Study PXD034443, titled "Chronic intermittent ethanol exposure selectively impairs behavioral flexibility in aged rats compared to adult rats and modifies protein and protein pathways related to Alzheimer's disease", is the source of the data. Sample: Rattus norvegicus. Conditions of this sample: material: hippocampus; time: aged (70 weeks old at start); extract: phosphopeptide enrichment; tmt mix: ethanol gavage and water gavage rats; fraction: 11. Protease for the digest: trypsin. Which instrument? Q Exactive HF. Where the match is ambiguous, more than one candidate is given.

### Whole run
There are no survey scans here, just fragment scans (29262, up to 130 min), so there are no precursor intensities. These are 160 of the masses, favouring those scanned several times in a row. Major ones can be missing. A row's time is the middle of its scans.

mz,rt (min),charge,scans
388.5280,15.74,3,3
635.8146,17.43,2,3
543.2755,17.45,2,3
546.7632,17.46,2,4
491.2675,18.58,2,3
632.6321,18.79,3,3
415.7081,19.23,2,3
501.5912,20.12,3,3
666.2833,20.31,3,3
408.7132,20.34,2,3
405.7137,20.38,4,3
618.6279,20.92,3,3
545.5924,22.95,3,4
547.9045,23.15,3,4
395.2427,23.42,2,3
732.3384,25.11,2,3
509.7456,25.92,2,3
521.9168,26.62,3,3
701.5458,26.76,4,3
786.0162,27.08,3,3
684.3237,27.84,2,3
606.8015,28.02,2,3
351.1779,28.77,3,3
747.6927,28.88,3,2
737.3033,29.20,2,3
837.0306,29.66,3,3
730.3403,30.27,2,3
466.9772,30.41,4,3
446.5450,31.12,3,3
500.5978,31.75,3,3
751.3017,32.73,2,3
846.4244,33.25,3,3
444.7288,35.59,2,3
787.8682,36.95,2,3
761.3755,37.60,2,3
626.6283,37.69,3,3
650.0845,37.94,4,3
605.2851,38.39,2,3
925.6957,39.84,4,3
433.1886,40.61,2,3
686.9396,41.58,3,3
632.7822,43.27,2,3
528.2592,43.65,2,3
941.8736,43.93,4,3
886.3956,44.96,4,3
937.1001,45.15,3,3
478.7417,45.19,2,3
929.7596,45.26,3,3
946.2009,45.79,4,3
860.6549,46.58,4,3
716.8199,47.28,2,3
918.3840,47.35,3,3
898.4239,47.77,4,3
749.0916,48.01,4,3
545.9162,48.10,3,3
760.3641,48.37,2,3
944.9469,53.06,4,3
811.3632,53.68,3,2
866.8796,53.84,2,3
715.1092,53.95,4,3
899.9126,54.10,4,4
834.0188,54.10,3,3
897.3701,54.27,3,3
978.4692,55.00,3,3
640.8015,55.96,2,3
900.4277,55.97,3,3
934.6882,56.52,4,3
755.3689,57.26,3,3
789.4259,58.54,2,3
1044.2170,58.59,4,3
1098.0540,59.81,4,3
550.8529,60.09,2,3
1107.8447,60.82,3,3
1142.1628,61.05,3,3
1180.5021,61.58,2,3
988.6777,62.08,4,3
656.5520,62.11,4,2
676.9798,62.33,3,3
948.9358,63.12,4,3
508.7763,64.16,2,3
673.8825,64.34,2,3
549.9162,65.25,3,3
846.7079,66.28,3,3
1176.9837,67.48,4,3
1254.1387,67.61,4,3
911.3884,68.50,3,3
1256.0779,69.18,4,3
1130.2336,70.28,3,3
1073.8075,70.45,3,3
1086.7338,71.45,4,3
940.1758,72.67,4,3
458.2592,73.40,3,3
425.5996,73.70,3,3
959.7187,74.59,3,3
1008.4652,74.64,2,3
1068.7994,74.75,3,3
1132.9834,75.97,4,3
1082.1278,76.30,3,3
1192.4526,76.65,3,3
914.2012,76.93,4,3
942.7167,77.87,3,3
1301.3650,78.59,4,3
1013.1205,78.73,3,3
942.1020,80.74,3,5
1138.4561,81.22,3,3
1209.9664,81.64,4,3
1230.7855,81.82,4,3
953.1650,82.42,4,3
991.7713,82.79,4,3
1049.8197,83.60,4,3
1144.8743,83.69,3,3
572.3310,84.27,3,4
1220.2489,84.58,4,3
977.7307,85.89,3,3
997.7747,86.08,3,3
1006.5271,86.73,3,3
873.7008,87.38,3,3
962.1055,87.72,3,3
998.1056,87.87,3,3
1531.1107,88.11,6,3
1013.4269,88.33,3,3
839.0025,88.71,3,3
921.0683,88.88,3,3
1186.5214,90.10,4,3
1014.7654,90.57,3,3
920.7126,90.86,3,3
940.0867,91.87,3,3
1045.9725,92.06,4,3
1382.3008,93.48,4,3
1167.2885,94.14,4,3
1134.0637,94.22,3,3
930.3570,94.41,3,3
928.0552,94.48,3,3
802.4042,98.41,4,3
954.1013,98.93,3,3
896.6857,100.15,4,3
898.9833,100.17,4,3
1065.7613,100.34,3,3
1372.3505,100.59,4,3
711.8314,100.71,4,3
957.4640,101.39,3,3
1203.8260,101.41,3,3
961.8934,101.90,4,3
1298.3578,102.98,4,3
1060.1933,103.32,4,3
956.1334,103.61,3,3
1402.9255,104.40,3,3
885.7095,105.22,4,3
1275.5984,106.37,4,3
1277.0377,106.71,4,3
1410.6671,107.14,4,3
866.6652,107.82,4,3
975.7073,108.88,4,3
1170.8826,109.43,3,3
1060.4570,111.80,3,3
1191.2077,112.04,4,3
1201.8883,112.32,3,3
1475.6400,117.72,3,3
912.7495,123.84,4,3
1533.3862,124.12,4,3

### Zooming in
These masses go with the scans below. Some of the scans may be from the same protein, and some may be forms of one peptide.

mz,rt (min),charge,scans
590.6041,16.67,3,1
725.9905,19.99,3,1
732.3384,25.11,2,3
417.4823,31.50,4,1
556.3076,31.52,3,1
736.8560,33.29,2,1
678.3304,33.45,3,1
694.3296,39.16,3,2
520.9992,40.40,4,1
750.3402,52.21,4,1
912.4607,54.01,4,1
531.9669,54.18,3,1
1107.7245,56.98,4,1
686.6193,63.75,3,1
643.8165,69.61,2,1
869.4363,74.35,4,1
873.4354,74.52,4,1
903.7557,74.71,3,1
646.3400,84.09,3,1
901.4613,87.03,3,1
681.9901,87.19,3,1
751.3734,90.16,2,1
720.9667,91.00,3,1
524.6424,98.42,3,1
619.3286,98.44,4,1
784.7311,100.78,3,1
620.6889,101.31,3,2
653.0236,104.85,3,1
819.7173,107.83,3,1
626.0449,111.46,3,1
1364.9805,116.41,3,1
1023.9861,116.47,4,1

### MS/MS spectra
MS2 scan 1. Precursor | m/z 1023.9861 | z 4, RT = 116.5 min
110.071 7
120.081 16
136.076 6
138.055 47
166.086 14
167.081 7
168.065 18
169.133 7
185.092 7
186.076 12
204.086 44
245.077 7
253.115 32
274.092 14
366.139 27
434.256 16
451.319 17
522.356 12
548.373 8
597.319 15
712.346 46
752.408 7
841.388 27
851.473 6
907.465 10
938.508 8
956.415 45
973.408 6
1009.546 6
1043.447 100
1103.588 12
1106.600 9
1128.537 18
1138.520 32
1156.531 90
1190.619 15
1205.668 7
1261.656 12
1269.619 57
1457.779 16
Best candidate: [+304.2071]-EYDEDSLIPSS[+79.9663]PATETSDNISPVASPVHTGFLVSF
Confidence: 0.40
Not ruled out: [+304.2071]-EYDEDSLIPSSPATETSDNIS[+79.9663]PVASPVHTGFLVSF, probability 0.25; [+304.2071]-EYDEDSLIPS[+79.9663]SPATETSDNISPVASPVHTGFLVSF, probability 0.05; [+304.2071]-EYDEDSLIPSSPATETS[+79.9663]DNISPVASPVHTGFLVSF, probability 0.05
Protein: Ankyrin 1 (Ank1, A0A8I5ZJ94), if the peptide is right
Assignments (first sequence): 110.071 is immonium H; 120.081 is immonium F; 136.076 is immonium Y; 166.086 is y1+; 167.081 is internal-PS-H2O; 185.092 is internal-PS; 245.077 is internal-DE; 253.115 is y2+; 434.256 is b1+; 597.319 is b2+; 712.346 is b3+; 841.388 is b4+; 907.465 is y8+; 956.415 is b5+; 1043.447 is b6+; 1103.588 is y10+; 1128.537 is a7+; 1138.520 is b7-H2O+; 1156.531 is b7+; 1190.619 is y11+; 1261.656 is y12+; 1269.619 is b8+; 1457.779 is y14+

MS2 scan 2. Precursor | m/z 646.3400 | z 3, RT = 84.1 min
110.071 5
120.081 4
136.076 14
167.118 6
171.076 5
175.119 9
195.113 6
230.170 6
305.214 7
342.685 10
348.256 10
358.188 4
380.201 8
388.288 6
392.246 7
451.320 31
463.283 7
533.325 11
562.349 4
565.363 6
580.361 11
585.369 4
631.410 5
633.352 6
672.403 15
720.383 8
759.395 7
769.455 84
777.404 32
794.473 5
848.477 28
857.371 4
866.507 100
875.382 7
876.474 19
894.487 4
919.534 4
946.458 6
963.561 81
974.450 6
Best candidate: [+304.2071]-SAS[+79.9663]TSGVPPPSVTPLR
Confidence: 0.60
Not ruled out: [+304.2071]-SAST[+79.9663]SGVPPPSVTPLR, probability 0.25; [+304.2071]-SASTS[+79.9663]GVPPPSVTPLR, probability 0.10
Protein: Neuronal tyrosine-phosphorylated phosphoinositide-3-kinase adaptor 2 (Nyap2, A0A8I5ZK71)
Assignments (first sequence): 167.118 is internal-PP-CO; 175.119 is y1+; 195.113 is internal-PP; 305.214 is whole tag; 392.246 is b1+; 463.283 is b2+; 585.369 is y5+; 633.352 is b4-H3PO4+; 672.403 is y6+; 720.383 is b5-H3PO4+; 769.455 is y7+; 777.404 is b6-H3PO4+; 857.371 is b6-H2O+; 866.507 is y8+; 875.382 is b6+; 876.474 is b7-H3PO4+; 946.458 is a7+; 963.561 is y9+; 974.450 is b7+

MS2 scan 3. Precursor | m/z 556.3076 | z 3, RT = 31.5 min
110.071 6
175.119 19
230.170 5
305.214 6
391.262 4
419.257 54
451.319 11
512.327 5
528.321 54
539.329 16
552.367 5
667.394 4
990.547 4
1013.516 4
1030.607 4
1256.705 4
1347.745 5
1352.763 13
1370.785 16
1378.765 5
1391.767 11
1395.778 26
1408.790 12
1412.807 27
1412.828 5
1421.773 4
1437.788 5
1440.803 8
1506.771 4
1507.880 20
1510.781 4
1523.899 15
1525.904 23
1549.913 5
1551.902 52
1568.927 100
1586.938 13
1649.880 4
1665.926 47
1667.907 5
Best candidate: [+304.2071]-RTSVGS[+79.9663]RPPAVR
Confidence: 0.25
Not ruled out: [+304.2071]-RTS[+79.9663]VGSRPPAVR, probability 0.20; [+304.2071]-RT[+79.9663]SVGSRPPAVR, probability 0.10
Protein: Fibronectin type III and SPRY domain containing 1-like (Fsd1l, A0A0G2JZ60), if the peptide is right
Assignments (first sequence): 175.119 is y1+; 305.214 is whole tag; 539.329 is y5+; 1030.607 is b7-H3PO4+

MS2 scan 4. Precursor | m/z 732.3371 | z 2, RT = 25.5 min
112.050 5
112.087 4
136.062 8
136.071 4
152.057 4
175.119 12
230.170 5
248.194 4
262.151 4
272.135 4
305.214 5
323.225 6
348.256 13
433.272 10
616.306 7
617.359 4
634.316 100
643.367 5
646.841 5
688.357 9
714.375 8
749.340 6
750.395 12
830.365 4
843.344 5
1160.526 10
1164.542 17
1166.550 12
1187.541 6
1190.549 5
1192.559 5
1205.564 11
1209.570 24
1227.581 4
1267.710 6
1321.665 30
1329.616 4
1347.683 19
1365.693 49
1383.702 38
Best candidate: [+304.2071]-QTT[+79.9663]DPTSSSR
Confidence: 0.60
Not ruled out: [+304.2071]-QT[+79.9663]TDPTSSSR, probability 0.40
Protein: Synaptotagmin-10 (Syt10, O08625)
Assignments (first sequence): 112.087 is immonium R-NH3; 175.119 is y1+; 262.151 is y2+; 305.214 is whole tag; 433.272 is b1+; 616.306 is y6-H2O+; 617.359 is b3-H3PO4+; 634.316 is y6+; 749.340 is y7+; 830.365 is b4+

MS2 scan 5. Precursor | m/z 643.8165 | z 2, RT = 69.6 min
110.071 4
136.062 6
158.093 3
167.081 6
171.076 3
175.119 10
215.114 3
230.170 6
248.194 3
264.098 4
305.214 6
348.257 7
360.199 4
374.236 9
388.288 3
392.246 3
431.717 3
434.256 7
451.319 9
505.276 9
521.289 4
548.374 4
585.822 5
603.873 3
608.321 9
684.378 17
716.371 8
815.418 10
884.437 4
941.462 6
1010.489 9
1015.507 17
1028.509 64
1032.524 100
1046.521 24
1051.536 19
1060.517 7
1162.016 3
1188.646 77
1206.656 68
Best candidate: [+304.2071]-S[+79.9663]MPNLGAGR
Confidence: 0.90
Protein: Adhesion G protein-coupled receptor L2 (Adgrl2, O88923)
Assignments: 158.093 is y1-NH3+; 175.119 is y1+; 215.114 is y2-NH3+; 305.214 is whole tag; 360.199 is y4+; 505.276 is b2-H3PO4+; 684.378 is y7+; 716.371 is b4-H3PO4+; 815.418 is y8+

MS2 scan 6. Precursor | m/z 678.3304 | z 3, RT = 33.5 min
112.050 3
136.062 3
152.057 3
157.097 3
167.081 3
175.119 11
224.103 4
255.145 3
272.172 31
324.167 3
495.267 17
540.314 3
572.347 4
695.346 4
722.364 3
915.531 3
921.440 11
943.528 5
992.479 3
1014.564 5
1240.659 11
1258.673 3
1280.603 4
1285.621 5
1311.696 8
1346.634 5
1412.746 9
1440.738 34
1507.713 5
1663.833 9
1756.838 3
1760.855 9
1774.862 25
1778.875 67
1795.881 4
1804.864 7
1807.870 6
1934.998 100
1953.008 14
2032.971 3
Best candidate: [+304.2071]-QRPQEAPEAEPGS[+79.9663]PR
Confidence: 0.99
Protein: ubiquitinyl hydrolase 1 (Usp35, F1M8S4)
Assignments: 175.119 is y1+; 255.145 is y2-NH3+; 272.172 is y2+; 495.267 is y5-H3PO4+; 572.347 is b2-NH3+; 695.346 is y7-H3PO4+; 915.531 is a5+; 921.440 is y9-H3PO4+; 943.528 is b5+; 992.479 is y10-H3PO4+; 1014.564 is b6+; 1240.659 is b8+; 1311.696 is b9+; 1346.634 is y13-H3PO4+; 1412.746 is a10+; 1440.738 is b10+; 1663.833 is b13-H3PO4+; 2032.971 is parent+

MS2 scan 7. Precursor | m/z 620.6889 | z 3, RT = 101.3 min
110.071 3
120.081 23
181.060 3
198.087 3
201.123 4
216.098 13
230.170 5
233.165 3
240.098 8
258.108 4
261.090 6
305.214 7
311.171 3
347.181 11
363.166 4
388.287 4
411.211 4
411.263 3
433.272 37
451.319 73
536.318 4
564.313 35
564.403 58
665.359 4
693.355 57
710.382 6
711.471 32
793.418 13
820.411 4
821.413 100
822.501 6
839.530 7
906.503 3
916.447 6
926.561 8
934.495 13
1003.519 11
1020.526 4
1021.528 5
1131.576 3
Best candidate: [+304.2071]-QMEQISQFLK[+304.2071]
Confidence: 0.99
Protein: Transgelin-3 (Tagln3, P37805)
Assignments: 120.081 is immonium F; 198.087 is internal-SQ-H2O; 201.123 is internal-IS; 216.098 is internal-SQ; 240.098 is internal-EQ-H2O; 258.108 is internal-EQ; 261.090 is internal-ME; 305.214 is whole tag; 363.166 is internal-SQF; 433.272 is b1+; 451.319 is y1+; 536.318 is a2+; 564.313 is b2+; 564.403 is y2+; 665.359 is a3+; 693.355 is b3+; 711.471 is y3+; 793.418 is a4+; 821.413 is b4+; 822.501 is y4-NH3+; 839.530 is y4+; 906.503 is a5+; 926.561 is y5+; 934.495 is b5+; 1003.519 is b6-H2O+; 1021.528 is b6+; 1131.576 is b7-H2O+

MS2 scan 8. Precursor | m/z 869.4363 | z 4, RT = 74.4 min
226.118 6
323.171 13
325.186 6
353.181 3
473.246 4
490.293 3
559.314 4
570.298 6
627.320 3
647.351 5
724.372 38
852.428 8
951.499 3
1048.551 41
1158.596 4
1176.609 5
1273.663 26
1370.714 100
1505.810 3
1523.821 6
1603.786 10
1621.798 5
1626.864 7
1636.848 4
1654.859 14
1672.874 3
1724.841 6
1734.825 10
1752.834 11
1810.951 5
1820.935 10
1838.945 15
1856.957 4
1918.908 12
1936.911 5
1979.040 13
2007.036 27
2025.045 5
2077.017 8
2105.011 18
Best candidate: [+304.2071]-ANS[+79.9663]VQASRPAPASMPSPAPPQPVQPGPPGGSR
Confidence: 0.75
Not ruled out: [+304.2071]-ANSVQAS[+79.9663]RPAPASMPSPAPPQPVQPGPPGGSR, probability 0.15
Protein: Rabphilin-3A (Rph3a, P47709)
Assignments (first sequence): 226.118 is internal-PQ; 323.171 is internal-PPQ; 325.186 is internal-QPV; 353.181 is internal-PSPA; 473.246 is y5+; 490.293 is b2+; 559.314 is b3-H3PO4+; 570.298 is y6+; 627.320 is y7+; 647.351 is internal-PPQPVQ; 724.372 is y8+; 852.428 is y9+; 951.499 is y10+; 1048.551 is y11+; 1158.596 is y12-H2O+; 1176.609 is y12+; 1273.663 is y13+; 1370.714 is y14+; 1523.821 is b13-H3PO4+; 1603.786 is b13-H2O+; 1621.798 is b13+; 1654.859 is b14-H3PO4+; 1724.841 is a14+; 1734.825 is b14-H2O+; 1752.834 is b14+; 1838.945 is b16-H3PO4+; 1918.908 is b16-H2O+; 1936.911 is b16+; 2007.036 is b18-H3PO4+; 2077.017 is a18+; 2105.011 is b18+

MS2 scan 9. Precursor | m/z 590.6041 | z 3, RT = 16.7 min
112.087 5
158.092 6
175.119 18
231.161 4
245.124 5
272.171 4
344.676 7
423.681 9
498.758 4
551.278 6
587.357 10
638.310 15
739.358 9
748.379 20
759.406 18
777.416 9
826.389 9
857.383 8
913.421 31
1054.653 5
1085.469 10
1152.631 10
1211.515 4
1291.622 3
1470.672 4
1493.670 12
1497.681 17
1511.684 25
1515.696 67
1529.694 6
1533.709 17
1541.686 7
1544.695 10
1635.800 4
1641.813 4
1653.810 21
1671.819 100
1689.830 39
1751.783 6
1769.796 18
Best candidate: [+304.2071]-RGS[+79.9663]GDSSTSTSTSR
Confidence: 0.99
Protein: Transmembrane protein 121B (Tmem121b, M0R697)
Assignments: 112.087 is immonium R-NH3; 158.092 is y1-NH3+; 175.119 is y1+; 231.161 is b1++; 245.124 is y2-NH3+; 551.278 is y5+; 587.357 is b3-H3PO4+; 638.310 is y6+; 739.358 is y7+; 759.406 is b5-H3PO4+; 826.389 is y8+; 857.383 is b5+; 913.421 is y9+; 1085.469 is y11+; 1211.515 is y13-H3PO4+; 1769.796 is parent+

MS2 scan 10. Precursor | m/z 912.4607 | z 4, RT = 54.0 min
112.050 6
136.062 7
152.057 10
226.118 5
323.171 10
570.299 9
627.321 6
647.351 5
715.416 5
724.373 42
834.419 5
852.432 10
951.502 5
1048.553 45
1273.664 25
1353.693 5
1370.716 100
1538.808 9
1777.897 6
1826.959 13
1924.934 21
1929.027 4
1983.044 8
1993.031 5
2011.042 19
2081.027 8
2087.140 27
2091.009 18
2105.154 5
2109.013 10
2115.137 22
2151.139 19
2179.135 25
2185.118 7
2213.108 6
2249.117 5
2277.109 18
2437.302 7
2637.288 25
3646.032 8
Best candidate: [+304.2071]-RANS[+79.9663]VQASRPAPASM[+15.9949]PSPAPPQPVQPGPPGGSR
Confidence: 0.40
Not ruled out: [+304.2071]-RANSVQAS[+79.9663]RPAPASM[+15.9949]PSPAPPQPVQPGPPGGSR, probability 0.20; [+304.2071]-RANSVQASRPAPASM[+15.9949]PS[+79.9663]PAPPQPVQPGPPGGSR, probability 0.15; [+304.2071]-RANSVQASRPAPAS[+79.9663]M[+15.9949]PSPAPPQPVQPGPPGGSR, probability 0.15
Protein: Rabphilin-3A (Rph3a, P47709)
Assignments (first sequence): 226.118 is internal-PQ; 323.171 is internal-PPQ; 570.299 is y6+; 627.321 is y7+; 647.351 is internal-PPQPVQ; 715.416 is b4-H3PO4+; 724.373 is y8+; 834.419 is y9-H2O+; 852.432 is y9+; 951.502 is y10+; 1048.553 is y11+; 1273.664 is y13+; 1353.693 is y14-NH3+; 1370.716 is y14+; 1538.808 is y16+; 1777.897 is b14+; 1826.959 is b15-H3PO4+; 1924.934 is b15+; 2011.042 is b17-H3PO4+; 2081.027 is a17+; 2091.009 is b17-H2O+; 2109.013 is b17+; 2179.135 is b19-H3PO4+; 2213.108 is b19-CH4SO+; 2249.117 is a19+; 2277.109 is b19+

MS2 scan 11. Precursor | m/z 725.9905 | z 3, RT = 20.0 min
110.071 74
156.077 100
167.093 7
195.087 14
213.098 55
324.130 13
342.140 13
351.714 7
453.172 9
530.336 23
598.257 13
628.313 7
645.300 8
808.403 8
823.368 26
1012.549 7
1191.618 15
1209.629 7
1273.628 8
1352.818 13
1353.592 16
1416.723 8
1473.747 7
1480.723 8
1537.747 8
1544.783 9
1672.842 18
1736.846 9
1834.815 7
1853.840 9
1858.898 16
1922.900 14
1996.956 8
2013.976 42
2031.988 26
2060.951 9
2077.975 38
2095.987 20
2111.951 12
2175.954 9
Best candidate: [+304.2071]-QS[+79.9663]PTHEM[+15.9949]NPRGAQEGH
Confidence: 0.80
Not ruled out: [+304.2071]-QSPT[+79.9663]HEM[+15.9949]NPRGAQEGH, probability 0.10
Protein: Opalin (Opalin, A0ABK0LHC2)
Assignments (first sequence): 110.071 is immonium H; 156.077 is y1+; 195.087 is y2-H2O+; 213.098 is y2+; 324.130 is y3-H2O+; 342.140 is y3+; 453.172 is y4-NH3+; 598.257 is y6+; 1480.723 is b10-H3PO4+; 1537.747 is b11-H3PO4+; 1736.846 is b13-H3PO4+; 1834.815 is b13+; 1922.900 is b15-H3PO4+; 2175.954 is parent+

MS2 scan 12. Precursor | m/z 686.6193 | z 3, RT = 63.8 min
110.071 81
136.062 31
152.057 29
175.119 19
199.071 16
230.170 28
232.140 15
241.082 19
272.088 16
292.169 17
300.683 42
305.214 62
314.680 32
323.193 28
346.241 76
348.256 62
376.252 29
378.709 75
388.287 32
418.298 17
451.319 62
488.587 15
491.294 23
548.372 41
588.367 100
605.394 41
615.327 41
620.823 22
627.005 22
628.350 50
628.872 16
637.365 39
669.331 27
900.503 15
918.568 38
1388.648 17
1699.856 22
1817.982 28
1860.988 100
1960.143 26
Best candidate: [+304.2071]-WHQLQNENHVS[+79.9663]S[+79.9663]D
Confidence: 0.90
Protein: Rabphilin-3A (Rph3a, P47709)
Assignments: 110.071 is immonium H; 305.214 is whole tag; 314.680 is b2++; 378.709 is b3++; 491.294 is b1+; 620.823 is b7++; 628.350 is b2+; 669.331 is b8-NH3++

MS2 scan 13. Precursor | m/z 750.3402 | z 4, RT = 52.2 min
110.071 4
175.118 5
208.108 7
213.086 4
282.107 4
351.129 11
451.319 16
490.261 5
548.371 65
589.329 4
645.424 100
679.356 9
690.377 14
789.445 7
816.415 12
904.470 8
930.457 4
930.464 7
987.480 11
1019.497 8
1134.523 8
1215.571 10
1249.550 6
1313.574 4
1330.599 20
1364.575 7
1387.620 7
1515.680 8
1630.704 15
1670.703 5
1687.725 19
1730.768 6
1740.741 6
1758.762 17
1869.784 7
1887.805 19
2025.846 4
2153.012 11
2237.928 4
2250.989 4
Best candidate: [+304.2071]-ASSEHNGPMDGQN[+0.9840]GAES[+79.9663]SPDPPK[+304.2071]
Confidence: 0.90
Protein: Heat shock 70 kDa protein 4L (Hspa4l, F7F2F3)
Assignments: 110.071 is immonium H; 213.086 is internal-PD; 451.319 is y1+; 548.371 is y2+; 645.424 is y3+; 679.356 is b4+; 816.415 is b5+; 930.457 is b6+; 987.480 is b7+; 1215.571 is b9+; 1313.574 is b10-NH3+; 1330.599 is b10+; 1387.620 is b11+; 1515.680 is b12+; 1630.704 is b13+; 1670.703 is b14-NH3+; 1687.725 is b14+; 1730.768 is a15+; 1740.741 is b15-H2O+; 1758.762 is b15+; 1869.784 is b16-H2O+; 1887.805 is b16+

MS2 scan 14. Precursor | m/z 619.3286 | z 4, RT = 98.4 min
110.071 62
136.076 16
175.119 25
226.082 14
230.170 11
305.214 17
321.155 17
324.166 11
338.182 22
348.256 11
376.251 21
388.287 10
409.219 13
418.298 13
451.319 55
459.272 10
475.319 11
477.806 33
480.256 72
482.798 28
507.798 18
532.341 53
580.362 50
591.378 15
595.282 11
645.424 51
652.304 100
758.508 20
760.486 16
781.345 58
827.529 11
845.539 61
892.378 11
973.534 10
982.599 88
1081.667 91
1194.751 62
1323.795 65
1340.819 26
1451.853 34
Best candidate: [+304.2071]-AVGLISHVLEQNQEGDAAYR
Confidence: 0.99
Protein: Methylglutaconyl-CoA hydratase, mitochondrial (Auh, F1LU71)
Assignments: 110.071 is immonium H; 136.076 is immonium Y; 175.119 is y1+; 305.214 is whole tag; 321.155 is y2-NH3+; 324.166 is internal-SHV; 338.182 is y2+; 348.256 is a1+; 376.251 is b1+; 409.219 is y3+; 475.319 is b2+; 480.256 is y4+; 482.798 is b7-H2O++; 532.341 is b3+; 595.282 is y5+; 645.424 is b4+; 652.304 is y6+; 758.508 is b5+; 781.345 is y7+; 827.529 is b6-H2O+; 845.539 is b6+; 892.378 is y8-NH3+; 982.599 is b7+; 1081.667 is b8+; 1194.751 is b9+; 1323.795 is b10+; 1451.853 is b11+

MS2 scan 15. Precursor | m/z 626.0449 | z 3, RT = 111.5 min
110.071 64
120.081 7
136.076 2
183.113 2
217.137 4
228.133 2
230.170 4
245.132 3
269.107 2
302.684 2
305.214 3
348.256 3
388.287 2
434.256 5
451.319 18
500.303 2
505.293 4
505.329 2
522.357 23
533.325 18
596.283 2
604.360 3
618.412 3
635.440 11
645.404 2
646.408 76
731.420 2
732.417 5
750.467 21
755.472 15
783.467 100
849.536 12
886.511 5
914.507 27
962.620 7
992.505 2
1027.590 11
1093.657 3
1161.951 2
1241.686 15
Best candidate: [+304.2071]-EVLHMLVDLAK[+304.2071]
Confidence: 0.99
Protein: Glucose-6-phosphate isomerase (Gpi, Q6P6V0)
Assignments: 110.071 is immonium H; 217.137 is internal-ML-CO; 245.132 is internal-ML; 269.107 is internal-HM; 305.214 is whole tag; 434.256 is b1+; 451.319 is y1+; 505.293 is b6-H2O++; 505.329 is a2+; 522.357 is y2+; 533.325 is b2+; 618.412 is a3+; 635.440 is y3+; 646.408 is b3+; 750.467 is y4+; 755.472 is a4+; 783.467 is b4+; 849.536 is y5+; 886.511 is a5+; 914.507 is b5+; 962.620 is y6+; 1027.590 is b6+; 1093.657 is y7+; 1241.686 is b8+

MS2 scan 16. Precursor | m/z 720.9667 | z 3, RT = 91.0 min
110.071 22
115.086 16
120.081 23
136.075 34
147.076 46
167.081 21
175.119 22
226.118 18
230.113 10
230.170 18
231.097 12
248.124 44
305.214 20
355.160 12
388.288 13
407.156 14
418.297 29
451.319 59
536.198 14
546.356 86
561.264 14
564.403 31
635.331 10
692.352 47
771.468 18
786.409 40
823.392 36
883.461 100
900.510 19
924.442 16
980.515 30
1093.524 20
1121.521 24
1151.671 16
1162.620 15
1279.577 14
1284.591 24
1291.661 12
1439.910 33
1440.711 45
Best candidate: [+304.2071]-SENGMTGS[+79.9663]ASS[+79.9663]LNNVTQ
Confidence: 0.65
Not ruled out: [+304.2071]-SENGMTGS[+79.9663]AS[+79.9663]SLNNVTQ, probability 0.20
Protein: Fibronectin type III and SPRY domain containing 1-like (Fsd1l, A0A0G2JZ60)
Assignments (first sequence): 147.076 is y1+; 230.113 is y2-H2O+; 231.097 is y2-NH3+; 248.124 is y2+; 305.214 is whole tag; 635.331 is b3+; 692.352 is b4+; 823.392 is b5+; 924.442 is b6+; 1121.521 is b9-H3PO4+

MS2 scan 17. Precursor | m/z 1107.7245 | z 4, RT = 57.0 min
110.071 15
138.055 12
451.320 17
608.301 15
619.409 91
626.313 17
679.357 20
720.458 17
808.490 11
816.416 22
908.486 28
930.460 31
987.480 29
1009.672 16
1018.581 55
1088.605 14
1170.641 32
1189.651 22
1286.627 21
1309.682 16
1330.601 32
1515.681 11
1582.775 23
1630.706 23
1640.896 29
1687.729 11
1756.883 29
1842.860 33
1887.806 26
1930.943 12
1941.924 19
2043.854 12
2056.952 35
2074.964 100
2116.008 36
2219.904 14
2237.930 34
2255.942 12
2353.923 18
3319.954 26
Against scan 13, the neutral mass is about 1429.54 Da heavier. Recurring here: that scan's b5+, b6+, b7+, b10+, b12+, b13+, b14+ and b16+. Shifted by that mass: scan 13's y3+ to 2074.964 (y17+ here).
Best candidate: [+304.2071]-ASSEHNGPMDGQN[+0.9840]GAES[+79.9663]SPDPPK[+304.2071]GGSQHTDSGEMEVD
Confidence: 0.90
Protein: Heat shock 70 kDa protein 4L (Hspa4l, F7F2F3)
Assignments: 110.071 is immonium H; 679.357 is b4+; 816.416 is b5+; 930.460 is b6+; 987.480 is b7+; 1330.601 is b10+; 1515.681 is b12+; 1630.706 is b13+; 1687.729 is b14+; 1887.806 is b16+; 2043.854 is b18-H3PO4+; 2056.952 is y17-H2O+; 2074.964 is y17+; 2255.942 is b20-H3PO4+; 2353.923 is b20+

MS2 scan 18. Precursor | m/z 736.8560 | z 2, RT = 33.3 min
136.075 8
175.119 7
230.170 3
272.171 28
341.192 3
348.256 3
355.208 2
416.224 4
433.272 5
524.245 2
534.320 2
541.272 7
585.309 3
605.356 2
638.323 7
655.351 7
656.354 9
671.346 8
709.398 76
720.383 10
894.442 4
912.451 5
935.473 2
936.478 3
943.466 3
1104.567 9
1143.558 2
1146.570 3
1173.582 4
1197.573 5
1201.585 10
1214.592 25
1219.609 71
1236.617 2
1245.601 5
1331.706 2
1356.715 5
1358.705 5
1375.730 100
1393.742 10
Best candidate: [+304.2071]-QTADNTVS[+79.9663]PR
Confidence: 0.90
Protein: Ring finger protein 216 (Rnf216, A0ABK0L925)
Assignments: 175.119 is y1+; 272.171 is y2+; 341.192 is y3-H3PO4+; 433.272 is b1+; 534.320 is b2+; 605.356 is b3+; 655.351 is y6-H3PO4+; 720.383 is b4+; 935.473 is b6+; 936.478 is b6+ isotope

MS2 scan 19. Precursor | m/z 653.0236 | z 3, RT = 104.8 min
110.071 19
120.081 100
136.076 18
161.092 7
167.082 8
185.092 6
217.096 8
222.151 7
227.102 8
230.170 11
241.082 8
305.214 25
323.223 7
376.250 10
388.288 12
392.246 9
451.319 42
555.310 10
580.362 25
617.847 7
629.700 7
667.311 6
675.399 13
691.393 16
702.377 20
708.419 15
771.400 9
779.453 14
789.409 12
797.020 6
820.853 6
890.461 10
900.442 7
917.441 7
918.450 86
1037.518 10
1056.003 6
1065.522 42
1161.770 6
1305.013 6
Best candidate: [+304.2071]-SYFSEFLAQEK[+304.2071]
Confidence: 0.99
Protein: Synaptic vesicle glycoprotein 2A (Sv2a, Q02563)
Assignments: 120.081 is immonium F; 136.076 is immonium Y; 305.214 is whole tag; 392.246 is b1+; 451.319 is y1+; 555.310 is b2+; 580.362 is y2+; 691.393 is y3-NH3+; 702.377 is b3+; 708.419 is y3+; 771.400 is b4-H2O+; 779.453 is y4+; 789.409 is b4+; 890.461 is a5+; 900.442 is b5-H2O+; 918.450 is b5+; 1037.518 is a6+; 1065.522 is b6+

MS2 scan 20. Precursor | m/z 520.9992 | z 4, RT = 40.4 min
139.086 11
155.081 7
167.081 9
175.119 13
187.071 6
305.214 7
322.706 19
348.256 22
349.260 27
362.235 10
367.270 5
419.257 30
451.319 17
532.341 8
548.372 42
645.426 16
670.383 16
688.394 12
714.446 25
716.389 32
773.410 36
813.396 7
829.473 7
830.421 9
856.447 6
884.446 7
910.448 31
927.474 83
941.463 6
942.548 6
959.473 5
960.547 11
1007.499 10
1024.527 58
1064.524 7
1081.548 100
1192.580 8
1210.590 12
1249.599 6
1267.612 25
Best candidate: [+304.2071]-GGLS[+79.9663]DGEGPPGGRGEAQR
Confidence: 0.99
Protein: Synaptic vesicle glycoprotein 2A (Sv2a, Q02563)
Assignments: 155.081 is internal-GP; 175.119 is y1+; 187.071 is internal-GE; 305.214 is whole tag; 362.235 is b1+; 419.257 is b2+; 532.341 is b3+; 813.396 is y8-NH3+; 830.421 is y8+; 910.448 is y9-NH3+; 927.474 is y9+; 959.473 is b8-H3PO4+; 1007.499 is y10-NH3+; 1024.527 is y10+; 1064.524 is y11-NH3+; 1081.548 is y11+; 1192.580 is y12-H2O+; 1210.590 is y12+; 1249.599 is y13-H2O+; 1267.612 is y13+

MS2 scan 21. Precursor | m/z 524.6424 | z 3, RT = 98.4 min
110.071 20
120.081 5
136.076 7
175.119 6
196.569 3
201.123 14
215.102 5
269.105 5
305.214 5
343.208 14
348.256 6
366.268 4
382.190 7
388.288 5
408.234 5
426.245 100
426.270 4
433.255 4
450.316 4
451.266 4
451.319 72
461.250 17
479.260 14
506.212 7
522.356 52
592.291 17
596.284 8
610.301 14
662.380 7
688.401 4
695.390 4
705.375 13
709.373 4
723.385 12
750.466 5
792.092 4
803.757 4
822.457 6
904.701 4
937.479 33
Compared with scan 15, this peptide measures about 304.21 Da lighter. Recurring here: scan 15's y1+, y2+ and y4+. Shifted by that mass: scan 15's b4+ to 479.260, b5+ to 610.301, b6+ to 723.385, b8+ to 937.479.
Best candidate: EVLHMLVDLAK[+304.2071]
Confidence: 0.99
Protein: Glucose-6-phosphate isomerase (Gpi, Q6P6V0)
Assignments: 110.071 is immonium H; 201.123 is a2+; 215.102 is internal-VD; 269.105 is internal-HM; 305.214 is whole tag; 382.190 is internal-LHM; 451.266 is a4+; 451.319 is y1+; 461.250 is b4-H2O+; 479.260 is b4+; 522.356 is y2+; 592.291 is b5-H2O+; 610.301 is b5+; 695.390 is a6+; 705.375 is b6-H2O+; 723.385 is b6+; 750.466 is y4+; 822.457 is b7+; 937.479 is b8+

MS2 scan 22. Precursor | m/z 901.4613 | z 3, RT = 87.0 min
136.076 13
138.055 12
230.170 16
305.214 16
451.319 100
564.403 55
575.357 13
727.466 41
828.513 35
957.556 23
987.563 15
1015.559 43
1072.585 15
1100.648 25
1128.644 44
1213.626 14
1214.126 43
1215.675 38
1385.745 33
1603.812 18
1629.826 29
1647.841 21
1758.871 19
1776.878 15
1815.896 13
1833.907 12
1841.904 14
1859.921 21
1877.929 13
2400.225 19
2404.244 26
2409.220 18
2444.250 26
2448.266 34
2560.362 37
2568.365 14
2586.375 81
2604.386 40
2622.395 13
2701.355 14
Best candidate: [+304.2071]-RNPNTQLSTS[+79.9663]FDETYIK[+304.2071]
Confidence: 0.75
Not ruled out: [+304.2071]-RNPNTQLST[+79.9663]SFDETYIK[+304.2071], probability 0.20
Protein: Neuronal tyrosine-phosphorylated phosphoinositide-3-kinase adaptor 2 (Nyap2, A0A8I5ZK71)
Assignments (first sequence): 136.076 is immonium Y; 305.214 is whole tag; 451.319 is y1+; 564.403 is y2+; 575.357 is b2+; 727.466 is y3+; 828.513 is y4+; 957.556 is y5+; 987.563 is a6+; 1015.559 is b6+; 1072.585 is y6+; 1100.648 is a7+; 1128.644 is b7+; 1215.675 is b8+; 1385.745 is b10-H3PO4+; 1647.841 is b12-H3PO4+; 1776.878 is b13-H3PO4+; 1877.929 is b14-H3PO4+

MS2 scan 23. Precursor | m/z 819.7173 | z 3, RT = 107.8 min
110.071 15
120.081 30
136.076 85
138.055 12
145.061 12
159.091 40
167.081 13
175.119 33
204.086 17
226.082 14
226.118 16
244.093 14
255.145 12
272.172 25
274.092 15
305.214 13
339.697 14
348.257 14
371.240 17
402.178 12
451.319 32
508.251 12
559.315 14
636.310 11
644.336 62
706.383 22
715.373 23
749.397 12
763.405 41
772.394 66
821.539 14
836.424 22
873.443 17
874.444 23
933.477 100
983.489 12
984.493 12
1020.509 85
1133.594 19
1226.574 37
Best candidate: [+304.2071]-NAS[+79.9663]FGGYNELSPSLQGFER
Confidence: 0.99
Protein: Oxysterol-binding protein (Osbpl8, A0A8I6GDH8)
Assignments: 120.081 is immonium F; 136.076 is immonium Y; 175.119 is y1+; 226.082 is internal-NE-H2O; 226.118 is y3++; 244.093 is internal-NE; 305.214 is whole tag; 508.251 is y4+; 559.315 is b3-H3PO4+; 636.310 is y5+; 706.383 is b4-H3PO4+; 749.397 is y6+; 763.405 is b5-H3PO4+; 836.424 is y7+; 933.477 is y8+; 983.489 is b7-H3PO4+; 984.493 is b7-H3PO4+ isotope; 1020.509 is y9+; 1133.594 is y10+; 1226.574 is b9-H3PO4+

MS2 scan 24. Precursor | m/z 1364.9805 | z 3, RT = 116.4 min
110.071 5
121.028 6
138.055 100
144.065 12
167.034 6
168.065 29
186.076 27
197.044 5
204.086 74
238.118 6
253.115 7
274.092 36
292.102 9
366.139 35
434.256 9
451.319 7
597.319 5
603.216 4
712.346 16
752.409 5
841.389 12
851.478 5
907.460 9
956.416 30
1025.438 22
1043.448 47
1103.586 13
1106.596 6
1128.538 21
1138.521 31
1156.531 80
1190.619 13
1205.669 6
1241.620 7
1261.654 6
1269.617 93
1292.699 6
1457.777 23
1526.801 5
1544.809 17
Best candidate: [+304.2071]-EYDEDSLIPSS[+79.9663]PATETSDNISPVASPVHTGFLVSF
Confidence: 0.60
Not ruled out: [+304.2071]-EYDEDSLIPS[+79.9663]SPATETSDNISPVASPVHTGFLVSF, probability 0.10; [+304.2071]-EYDEDSLIPSSPATETS[+79.9663]DNISPVASPVHTGFLVSF, probability 0.10
Protein: Ankyrin 1 (Ank1, A0A8I5ZJ94), if the peptide is right
Assignments (first sequence): 110.071 is immonium H; 253.115 is y2+; 434.256 is b1+; 597.319 is b2+; 712.346 is b3+; 841.389 is b4+; 907.460 is y8+; 956.416 is b5+; 1025.438 is b6-H2O+; 1043.448 is b6+; 1103.586 is y10+; 1128.538 is a7+; 1138.521 is b7-H2O+; 1156.531 is b7+; 1190.619 is y11+; 1241.620 is a8+; 1261.654 is y12+; 1269.617 is b8+; 1457.777 is y14+; 1526.801 is y15-H2O+; 1544.809 is y15+

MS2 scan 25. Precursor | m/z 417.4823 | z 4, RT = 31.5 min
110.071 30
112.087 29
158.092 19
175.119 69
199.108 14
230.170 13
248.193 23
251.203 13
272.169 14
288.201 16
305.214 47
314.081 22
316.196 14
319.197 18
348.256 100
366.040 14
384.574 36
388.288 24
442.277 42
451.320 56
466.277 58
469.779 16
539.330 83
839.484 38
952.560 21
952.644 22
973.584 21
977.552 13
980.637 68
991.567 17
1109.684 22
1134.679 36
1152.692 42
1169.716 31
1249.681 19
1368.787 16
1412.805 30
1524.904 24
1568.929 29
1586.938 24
Best candidate: [+304.2071]-RTS[+79.9663]VGSRPPAVR
Confidence: 0.75
Not ruled out: [+304.2071]-RT[+79.9663]SVGSRPPAVR, probability 0.15
Protein: Fibronectin type III and SPRY domain containing 1-like (Fsd1l, A0A0G2JZ60)
Assignments (first sequence): 112.087 is immonium R-NH3; 158.092 is y1-NH3+; 175.119 is y1+; 305.214 is whole tag; 316.196 is b3-H3PO4++; 442.277 is y4+; 469.779 is y9++; 539.330 is y5+; 839.484 is y8+

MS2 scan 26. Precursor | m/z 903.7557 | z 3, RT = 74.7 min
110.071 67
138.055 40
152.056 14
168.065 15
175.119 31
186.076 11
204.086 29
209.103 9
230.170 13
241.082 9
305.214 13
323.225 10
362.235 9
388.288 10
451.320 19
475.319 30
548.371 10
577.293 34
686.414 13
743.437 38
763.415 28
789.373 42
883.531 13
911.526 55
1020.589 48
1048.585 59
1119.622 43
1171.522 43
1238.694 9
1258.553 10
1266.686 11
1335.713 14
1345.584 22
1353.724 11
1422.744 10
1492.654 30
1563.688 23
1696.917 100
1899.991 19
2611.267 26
Best candidate: [+304.2071]-GLPNGPAHAFSSPSES[+79.9663]PDSTVDR
Confidence: 0.90
Not ruled out: [+304.2071]-GLPNGPAHAFSSPS[+79.9663]ESPDSTVDR, probability 0.05
Protein: Ankyrin repeat domain containing 50 (Ankrd50, F1LWB9)
Assignments (first sequence): 110.071 is immonium H; 175.119 is y1+; 209.103 is internal-AH; 305.214 is whole tag; 362.235 is b1+; 475.319 is b2+; 577.293 is y5+; 686.414 is b4+; 743.437 is b5+; 789.373 is y7+; 883.531 is a7+; 911.526 is b7+; 1020.589 is a8+; 1048.585 is b8+; 1119.622 is b9+; 1171.522 is y11-H3PO4+; 1238.694 is a10+; 1258.553 is y12-H3PO4+; 1266.686 is b10+; 1335.713 is b11-H2O+; 1345.584 is y13-H3PO4+; 1353.724 is b11+; 1422.744 is b12-H2O+; 1492.654 is y14-H3PO4+; 1563.688 is y15-H3PO4+

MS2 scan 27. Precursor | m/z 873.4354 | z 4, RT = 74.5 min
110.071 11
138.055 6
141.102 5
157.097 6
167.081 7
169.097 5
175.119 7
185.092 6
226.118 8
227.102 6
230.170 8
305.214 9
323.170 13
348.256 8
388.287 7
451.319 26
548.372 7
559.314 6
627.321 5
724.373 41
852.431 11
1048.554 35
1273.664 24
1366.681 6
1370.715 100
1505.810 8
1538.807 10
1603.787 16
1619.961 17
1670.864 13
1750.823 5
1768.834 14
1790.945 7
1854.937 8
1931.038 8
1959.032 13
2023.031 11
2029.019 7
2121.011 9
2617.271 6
Best candidate: [+304.2071]-ANS[+79.9663]VQASRPAPASM[+15.9949]PSPAPPQPVQPGPPGGSR
Confidence: 0.85
Not ruled out: [+304.2071]-ANSVQAS[+79.9663]RPAPASM[+15.9949]PSPAPPQPVQPGPPGGSR, probability 0.05
Protein: Rabphilin-3A (Rph3a, P47709)
Assignments (first sequence): 141.102 is internal-PA-CO; 157.097 is internal-PS-CO; 167.081 is internal-PS-H2O; 169.097 is internal-PA; 175.119 is y1+; 185.092 is internal-PS; 226.118 is internal-PQ; 305.214 is whole tag; 323.170 is internal-PPQ; 348.256 is a1+; 559.314 is b3-H3PO4+; 627.321 is y7+; 724.373 is y8+; 852.431 is y9+; 1048.554 is y11+; 1273.664 is y13+; 1366.681 is b10+; 1370.715 is y14+; 1538.807 is y16+; 1603.787 is b13-H2O+; 1670.864 is b14-H3PO4+; 1750.823 is b14-H2O+; 1768.834 is b14+; 1854.937 is b16-H3PO4+; 2023.031 is b18-H3PO4+; 2121.011 is b18+

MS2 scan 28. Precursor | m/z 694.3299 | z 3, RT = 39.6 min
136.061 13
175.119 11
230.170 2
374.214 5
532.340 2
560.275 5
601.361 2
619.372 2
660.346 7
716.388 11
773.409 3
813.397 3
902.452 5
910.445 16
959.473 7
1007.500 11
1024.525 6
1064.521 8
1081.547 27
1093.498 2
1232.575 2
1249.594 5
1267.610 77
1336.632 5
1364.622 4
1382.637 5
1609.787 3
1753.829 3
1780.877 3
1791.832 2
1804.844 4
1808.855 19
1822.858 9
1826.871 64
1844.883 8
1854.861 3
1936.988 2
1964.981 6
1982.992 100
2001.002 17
Same neutral mass as scan 20, at another charge. Recurring here: scan 20's b3+, y1+, y10+, y11+ and y13+.
Best candidate: [+304.2071]-GGLS[+79.9663]DGEGPPGGRGEAQR
Confidence: 0.99
Protein: Synaptic vesicle glycoprotein 2A (Sv2a, Q02563)
Assignments: 175.119 is y1+; 374.214 is y3+; 532.340 is b3+; 560.275 is y5+; 601.361 is b4-H3PO4+; 813.397 is y8-NH3+; 902.452 is b7-H3PO4+; 910.445 is y9-NH3+; 959.473 is b8-H3PO4+; 1007.500 is y10-NH3+; 1024.525 is y10+; 1064.521 is y11-NH3+; 1081.547 is y11+; 1249.594 is y13-H2O+; 1267.610 is y13+; 1364.622 is y14-H2O+; 1382.637 is y14+; 1609.787 is b15-H3PO4+

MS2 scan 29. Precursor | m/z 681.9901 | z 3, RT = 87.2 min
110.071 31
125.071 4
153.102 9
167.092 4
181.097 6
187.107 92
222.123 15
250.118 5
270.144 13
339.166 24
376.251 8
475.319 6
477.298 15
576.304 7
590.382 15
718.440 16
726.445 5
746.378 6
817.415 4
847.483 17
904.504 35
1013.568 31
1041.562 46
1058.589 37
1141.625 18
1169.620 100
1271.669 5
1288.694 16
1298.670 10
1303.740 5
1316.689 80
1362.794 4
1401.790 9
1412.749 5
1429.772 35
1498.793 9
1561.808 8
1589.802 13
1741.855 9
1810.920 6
Best candidate: [+304.2071]-ATLQEGHQFLC[+57.0215]ST[+79.9663]PA
Confidence: 0.90
Not ruled out: [+304.2071]-ATLQEGHQFLC[+57.0215]S[+79.9663]TPA, probability 0.10
Protein: Bis(5'-nucleosyl)-tetraphosphatase [asymmetrical] (Nudt2, Q6PEC0)
Assignments (first sequence): 110.071 is immonium H; 187.107 is y2+; 270.144 is y3-H3PO4+; 376.251 is b1+; 477.298 is b2+; 576.304 is b8-H2O++; 590.382 is b3+; 718.440 is b4+; 847.483 is b5+; 904.504 is b6+; 1013.568 is a7+; 1041.562 is b7+; 1141.625 is a8+; 1169.620 is b8+; 1288.694 is a9+; 1298.670 is b9-H2O+; 1316.689 is b9+; 1412.749 is b10-NH3+; 1429.772 is b10+; 1561.808 is a11+; 1589.802 is b11+

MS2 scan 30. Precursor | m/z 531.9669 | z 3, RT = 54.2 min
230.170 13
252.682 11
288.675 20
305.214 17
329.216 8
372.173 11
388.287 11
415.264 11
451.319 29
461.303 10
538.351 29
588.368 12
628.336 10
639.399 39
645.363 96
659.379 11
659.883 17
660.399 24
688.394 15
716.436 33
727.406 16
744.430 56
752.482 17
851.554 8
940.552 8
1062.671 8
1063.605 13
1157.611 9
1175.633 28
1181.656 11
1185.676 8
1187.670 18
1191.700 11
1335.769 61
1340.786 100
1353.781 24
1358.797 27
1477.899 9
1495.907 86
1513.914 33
Best candidate: [+304.2071]-RDS[+79.9663]VLTSK[+304.2071]
Confidence: 0.99
Protein: DnaJ homolog subfamily C member 8 (Dnajc8, Q642C0)
Assignments: 288.675 is b2++; 305.214 is whole tag; 372.173 is b3++; 451.319 is y1+; 538.351 is y2+; 639.399 is y3+; 645.363 is b3-H3PO4+; 744.430 is b4-H3PO4+; 752.482 is y4+; 851.554 is y5+

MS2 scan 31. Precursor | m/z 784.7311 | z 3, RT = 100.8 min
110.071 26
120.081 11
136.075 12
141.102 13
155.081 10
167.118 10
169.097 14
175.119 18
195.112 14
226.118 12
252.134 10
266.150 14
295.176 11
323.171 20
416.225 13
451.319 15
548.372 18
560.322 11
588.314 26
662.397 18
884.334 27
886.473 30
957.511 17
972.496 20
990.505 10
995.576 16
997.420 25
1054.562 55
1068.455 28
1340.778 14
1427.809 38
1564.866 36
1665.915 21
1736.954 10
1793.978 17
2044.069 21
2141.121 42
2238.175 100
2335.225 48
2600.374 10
Best candidate: [+304.2071]-LEAS[+79.9663]TSDPLPAGGGSVLPGSR
Confidence: 0.55
Not ruled out: [+304.2071]-LEASTS[+79.9663]DPLPAGGGSVLPGSR, probability 0.20; [+304.2071]-LEAST[+79.9663]SDPLPAGGGSVLPGSR, probability 0.10
Protein: RCG57798, isoform CRA_a (rCG_57798, A6JHL9)
Assignments (first sequence): 175.119 is y1+; 416.225 is y4+; 886.473 is y10+; 957.511 is y11+; 990.505 is b7-H3PO4+; 1054.562 is y12+

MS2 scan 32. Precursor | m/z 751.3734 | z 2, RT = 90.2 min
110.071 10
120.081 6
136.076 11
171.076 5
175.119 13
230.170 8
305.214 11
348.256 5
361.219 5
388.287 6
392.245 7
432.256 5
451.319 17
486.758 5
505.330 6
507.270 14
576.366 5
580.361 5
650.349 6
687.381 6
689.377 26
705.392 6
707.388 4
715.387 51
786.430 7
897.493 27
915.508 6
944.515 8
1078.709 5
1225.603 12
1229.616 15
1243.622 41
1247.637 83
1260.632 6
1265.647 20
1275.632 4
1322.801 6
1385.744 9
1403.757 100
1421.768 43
Best candidate: [+304.2071]-SDLS[+79.9663]PWAVSR
Confidence: 0.99
Protein: Ras-related protein Rab-7L1 (Rab29, Q63481)
Assignments: 175.119 is y1+; 305.214 is whole tag; 361.219 is y3+; 392.245 is b1+; 432.256 is y4+; 507.270 is b2+; 689.377 is b4-H3PO4+; 715.387 is y6+; 786.430 is b5-H3PO4+; 897.493 is y8-H3PO4+

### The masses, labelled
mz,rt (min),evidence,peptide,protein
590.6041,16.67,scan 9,[+304.2071]-RGS[+79.9663]GDSSTSTSTSR,Tmem121b
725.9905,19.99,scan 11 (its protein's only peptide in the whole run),[+304.2071]-QS[+79.9663]PTHEM[+15.9949]NPRGAQEGH (site uncertain),Opalin (rests on one peptide)
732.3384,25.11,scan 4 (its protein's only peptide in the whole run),[+304.2071]-QTT[+79.9663]DPTSSSR (site uncertain),Syt10 (rests on one peptide)
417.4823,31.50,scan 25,[+304.2071]-RTS[+79.9663]VGSRPPAVR (site uncertain),Fsd1l
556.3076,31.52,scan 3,[+304.2071]-RTSVGS[+79.9663]RPPAVR (only a guess),"Fsd1l, if the peptide is right"
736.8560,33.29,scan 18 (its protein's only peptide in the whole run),[+304.2071]-QTADNTVS[+79.9663]PR,Rnf216 (rests on one peptide)
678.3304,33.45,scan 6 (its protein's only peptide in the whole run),[+304.2071]-QRPQEAPEAEPGS[+79.9663]PR,Usp35 (rests on one peptide)
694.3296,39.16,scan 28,[+304.2071]-GGLS[+79.9663]DGEGPPGGRGEAQR,Sv2a
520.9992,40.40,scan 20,[+304.2071]-GGLS[+79.9663]DGEGPPGGRGEAQR,Sv2a
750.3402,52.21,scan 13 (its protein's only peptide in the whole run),[+304.2071]-ASSEHNGPMDGQN[+0.9840]GAES[+79.9663]SPDPPK[+304.2071],Hspa4l (rests on one peptide)
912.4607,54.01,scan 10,[+304.2071]-RANS[+79.9663]VQASRPAPASM[+15.9949]PSPAPPQPVQPGPPGGSR (site uncertain),Rph3a
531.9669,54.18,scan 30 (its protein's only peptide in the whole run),[+304.2071]-RDS[+79.9663]VLTSK[+304.2071],Dnajc8 (rests on one peptide)
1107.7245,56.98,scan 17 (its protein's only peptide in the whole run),[+304.2071]-ASSEHNGPMDGQN[+0.9840]GAES[+79.9663]SPDPPK[+304.2071]GGSQHTDSGEMEVD,Hspa4l (rests on one peptide)
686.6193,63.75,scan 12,[+304.2071]-WHQLQNENHVS[+79.9663]S[+79.9663]D,Rph3a
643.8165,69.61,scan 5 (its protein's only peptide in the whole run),[+304.2071]-S[+79.9663]MPNLGAGR,Adgrl2 (rests on one peptide)
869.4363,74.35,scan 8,[+304.2071]-ANS[+79.9663]VQASRPAPASMPSPAPPQPVQPGPPGGSR (site uncertain),Rph3a
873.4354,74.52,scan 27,[+304.2071]-ANS[+79.9663]VQASRPAPASM[+15.9949]PSPAPPQPVQPGPPGGSR (site uncertain),Rph3a
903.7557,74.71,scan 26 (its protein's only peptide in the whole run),[+304.2071]-GLPNGPAHAFSSPSES[+79.9663]PDSTVDR (site uncertain),Ankrd50 (rests on one peptide)
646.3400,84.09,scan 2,[+304.2071]-SAS[+79.9663]TSGVPPPSVTPLR (site uncertain),Nyap2
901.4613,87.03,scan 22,[+304.2071]-RNPNTQLSTS[+79.9663]FDETYIK[+304.2071] (site uncertain),Nyap2
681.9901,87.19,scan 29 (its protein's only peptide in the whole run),[+304.2071]-ATLQEGHQFLC[+57.0215]ST[+79.9663]PA (site uncertain),Nudt2 (rests on one peptide)
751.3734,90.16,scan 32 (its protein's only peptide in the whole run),[+304.2071]-SDLS[+79.9663]PWAVSR,Rab29 (rests on one peptide)
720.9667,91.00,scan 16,[+304.2071]-SENGMTGS[+79.9663]ASS[+79.9663]LNNVTQ (site uncertain),Fsd1l
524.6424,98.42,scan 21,EVLHMLVDLAK[+304.2071],Gpi
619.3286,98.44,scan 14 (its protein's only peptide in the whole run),[+304.2071]-AVGLISHVLEQNQEGDAAYR,Auh (rests on one peptide)
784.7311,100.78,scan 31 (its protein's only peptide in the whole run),[+304.2071]-LEAS[+79.9663]TSDPLPAGGGSVLPGSR (site uncertain),"RCG57798, isoform CRA_a (A6JHL9) (rests on one peptide)"
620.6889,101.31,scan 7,[+304.2071]-QMEQISQFLK[+304.2071],Tagln3
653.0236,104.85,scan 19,[+304.2071]-SYFSEFLAQEK[+304.2071],Sv2a
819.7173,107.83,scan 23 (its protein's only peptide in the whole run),[+304.2071]-NAS[+79.9663]FGGYNELSPSLQGFER,Osbpl8 (rests on one peptide)
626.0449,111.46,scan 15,[+304.2071]-EVLHMLVDLAK[+304.2071],Gpi
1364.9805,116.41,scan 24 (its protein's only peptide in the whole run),[+304.2071]-EYDEDSLIPSS[+79.9663]PATETSDNISPVASPVHTGFLVSF (uncertain),"Ank1, if the peptide is right (rests on one peptide)"
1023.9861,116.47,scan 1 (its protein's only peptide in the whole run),[+304.2071]-EYDEDSLIPSS[+79.9663]PATETSDNISPVASPVHTGFLVSF (only a guess),"Ank1, if the peptide is right (rests on one peptide)"

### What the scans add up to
- Scans 2 and 22: 2 peptides of Neuronal tyrosine-phosphorylated phosphoinositide-3-kinase adaptor 2 (Nyap2, A0A8I5ZK71). These scans cover residues 229-245 and 650-665 of its 749 residues.
- Scans 8, 10, 12 and 27: 3 peptides of Rabphilin-3A (Rph3a, P47709). These scans cover residues 271-303 and 672-684 of its 684 residues.
- Scans 13 and 17: 2 peptides of Heat shock 70 kDa protein 4L (Hspa4l, F7F2F3). These scans cover residues 981-1017 of its 1017 residues.
- Scans 16 and 25: 2 peptides of Fibronectin type III and SPRY domain containing 1-like (Fsd1l, A0A0G2JZ60). These scans cover residues 329-340 and 492-508 of its 508 residues. Scan 3 may belong here too.
- Scans 19, 20 and 28: 2 peptides of Synaptic vesicle glycoprotein 2A (Sv2a, Q02563). These scans cover residues 124-141 and 278-288 of its 742 residues.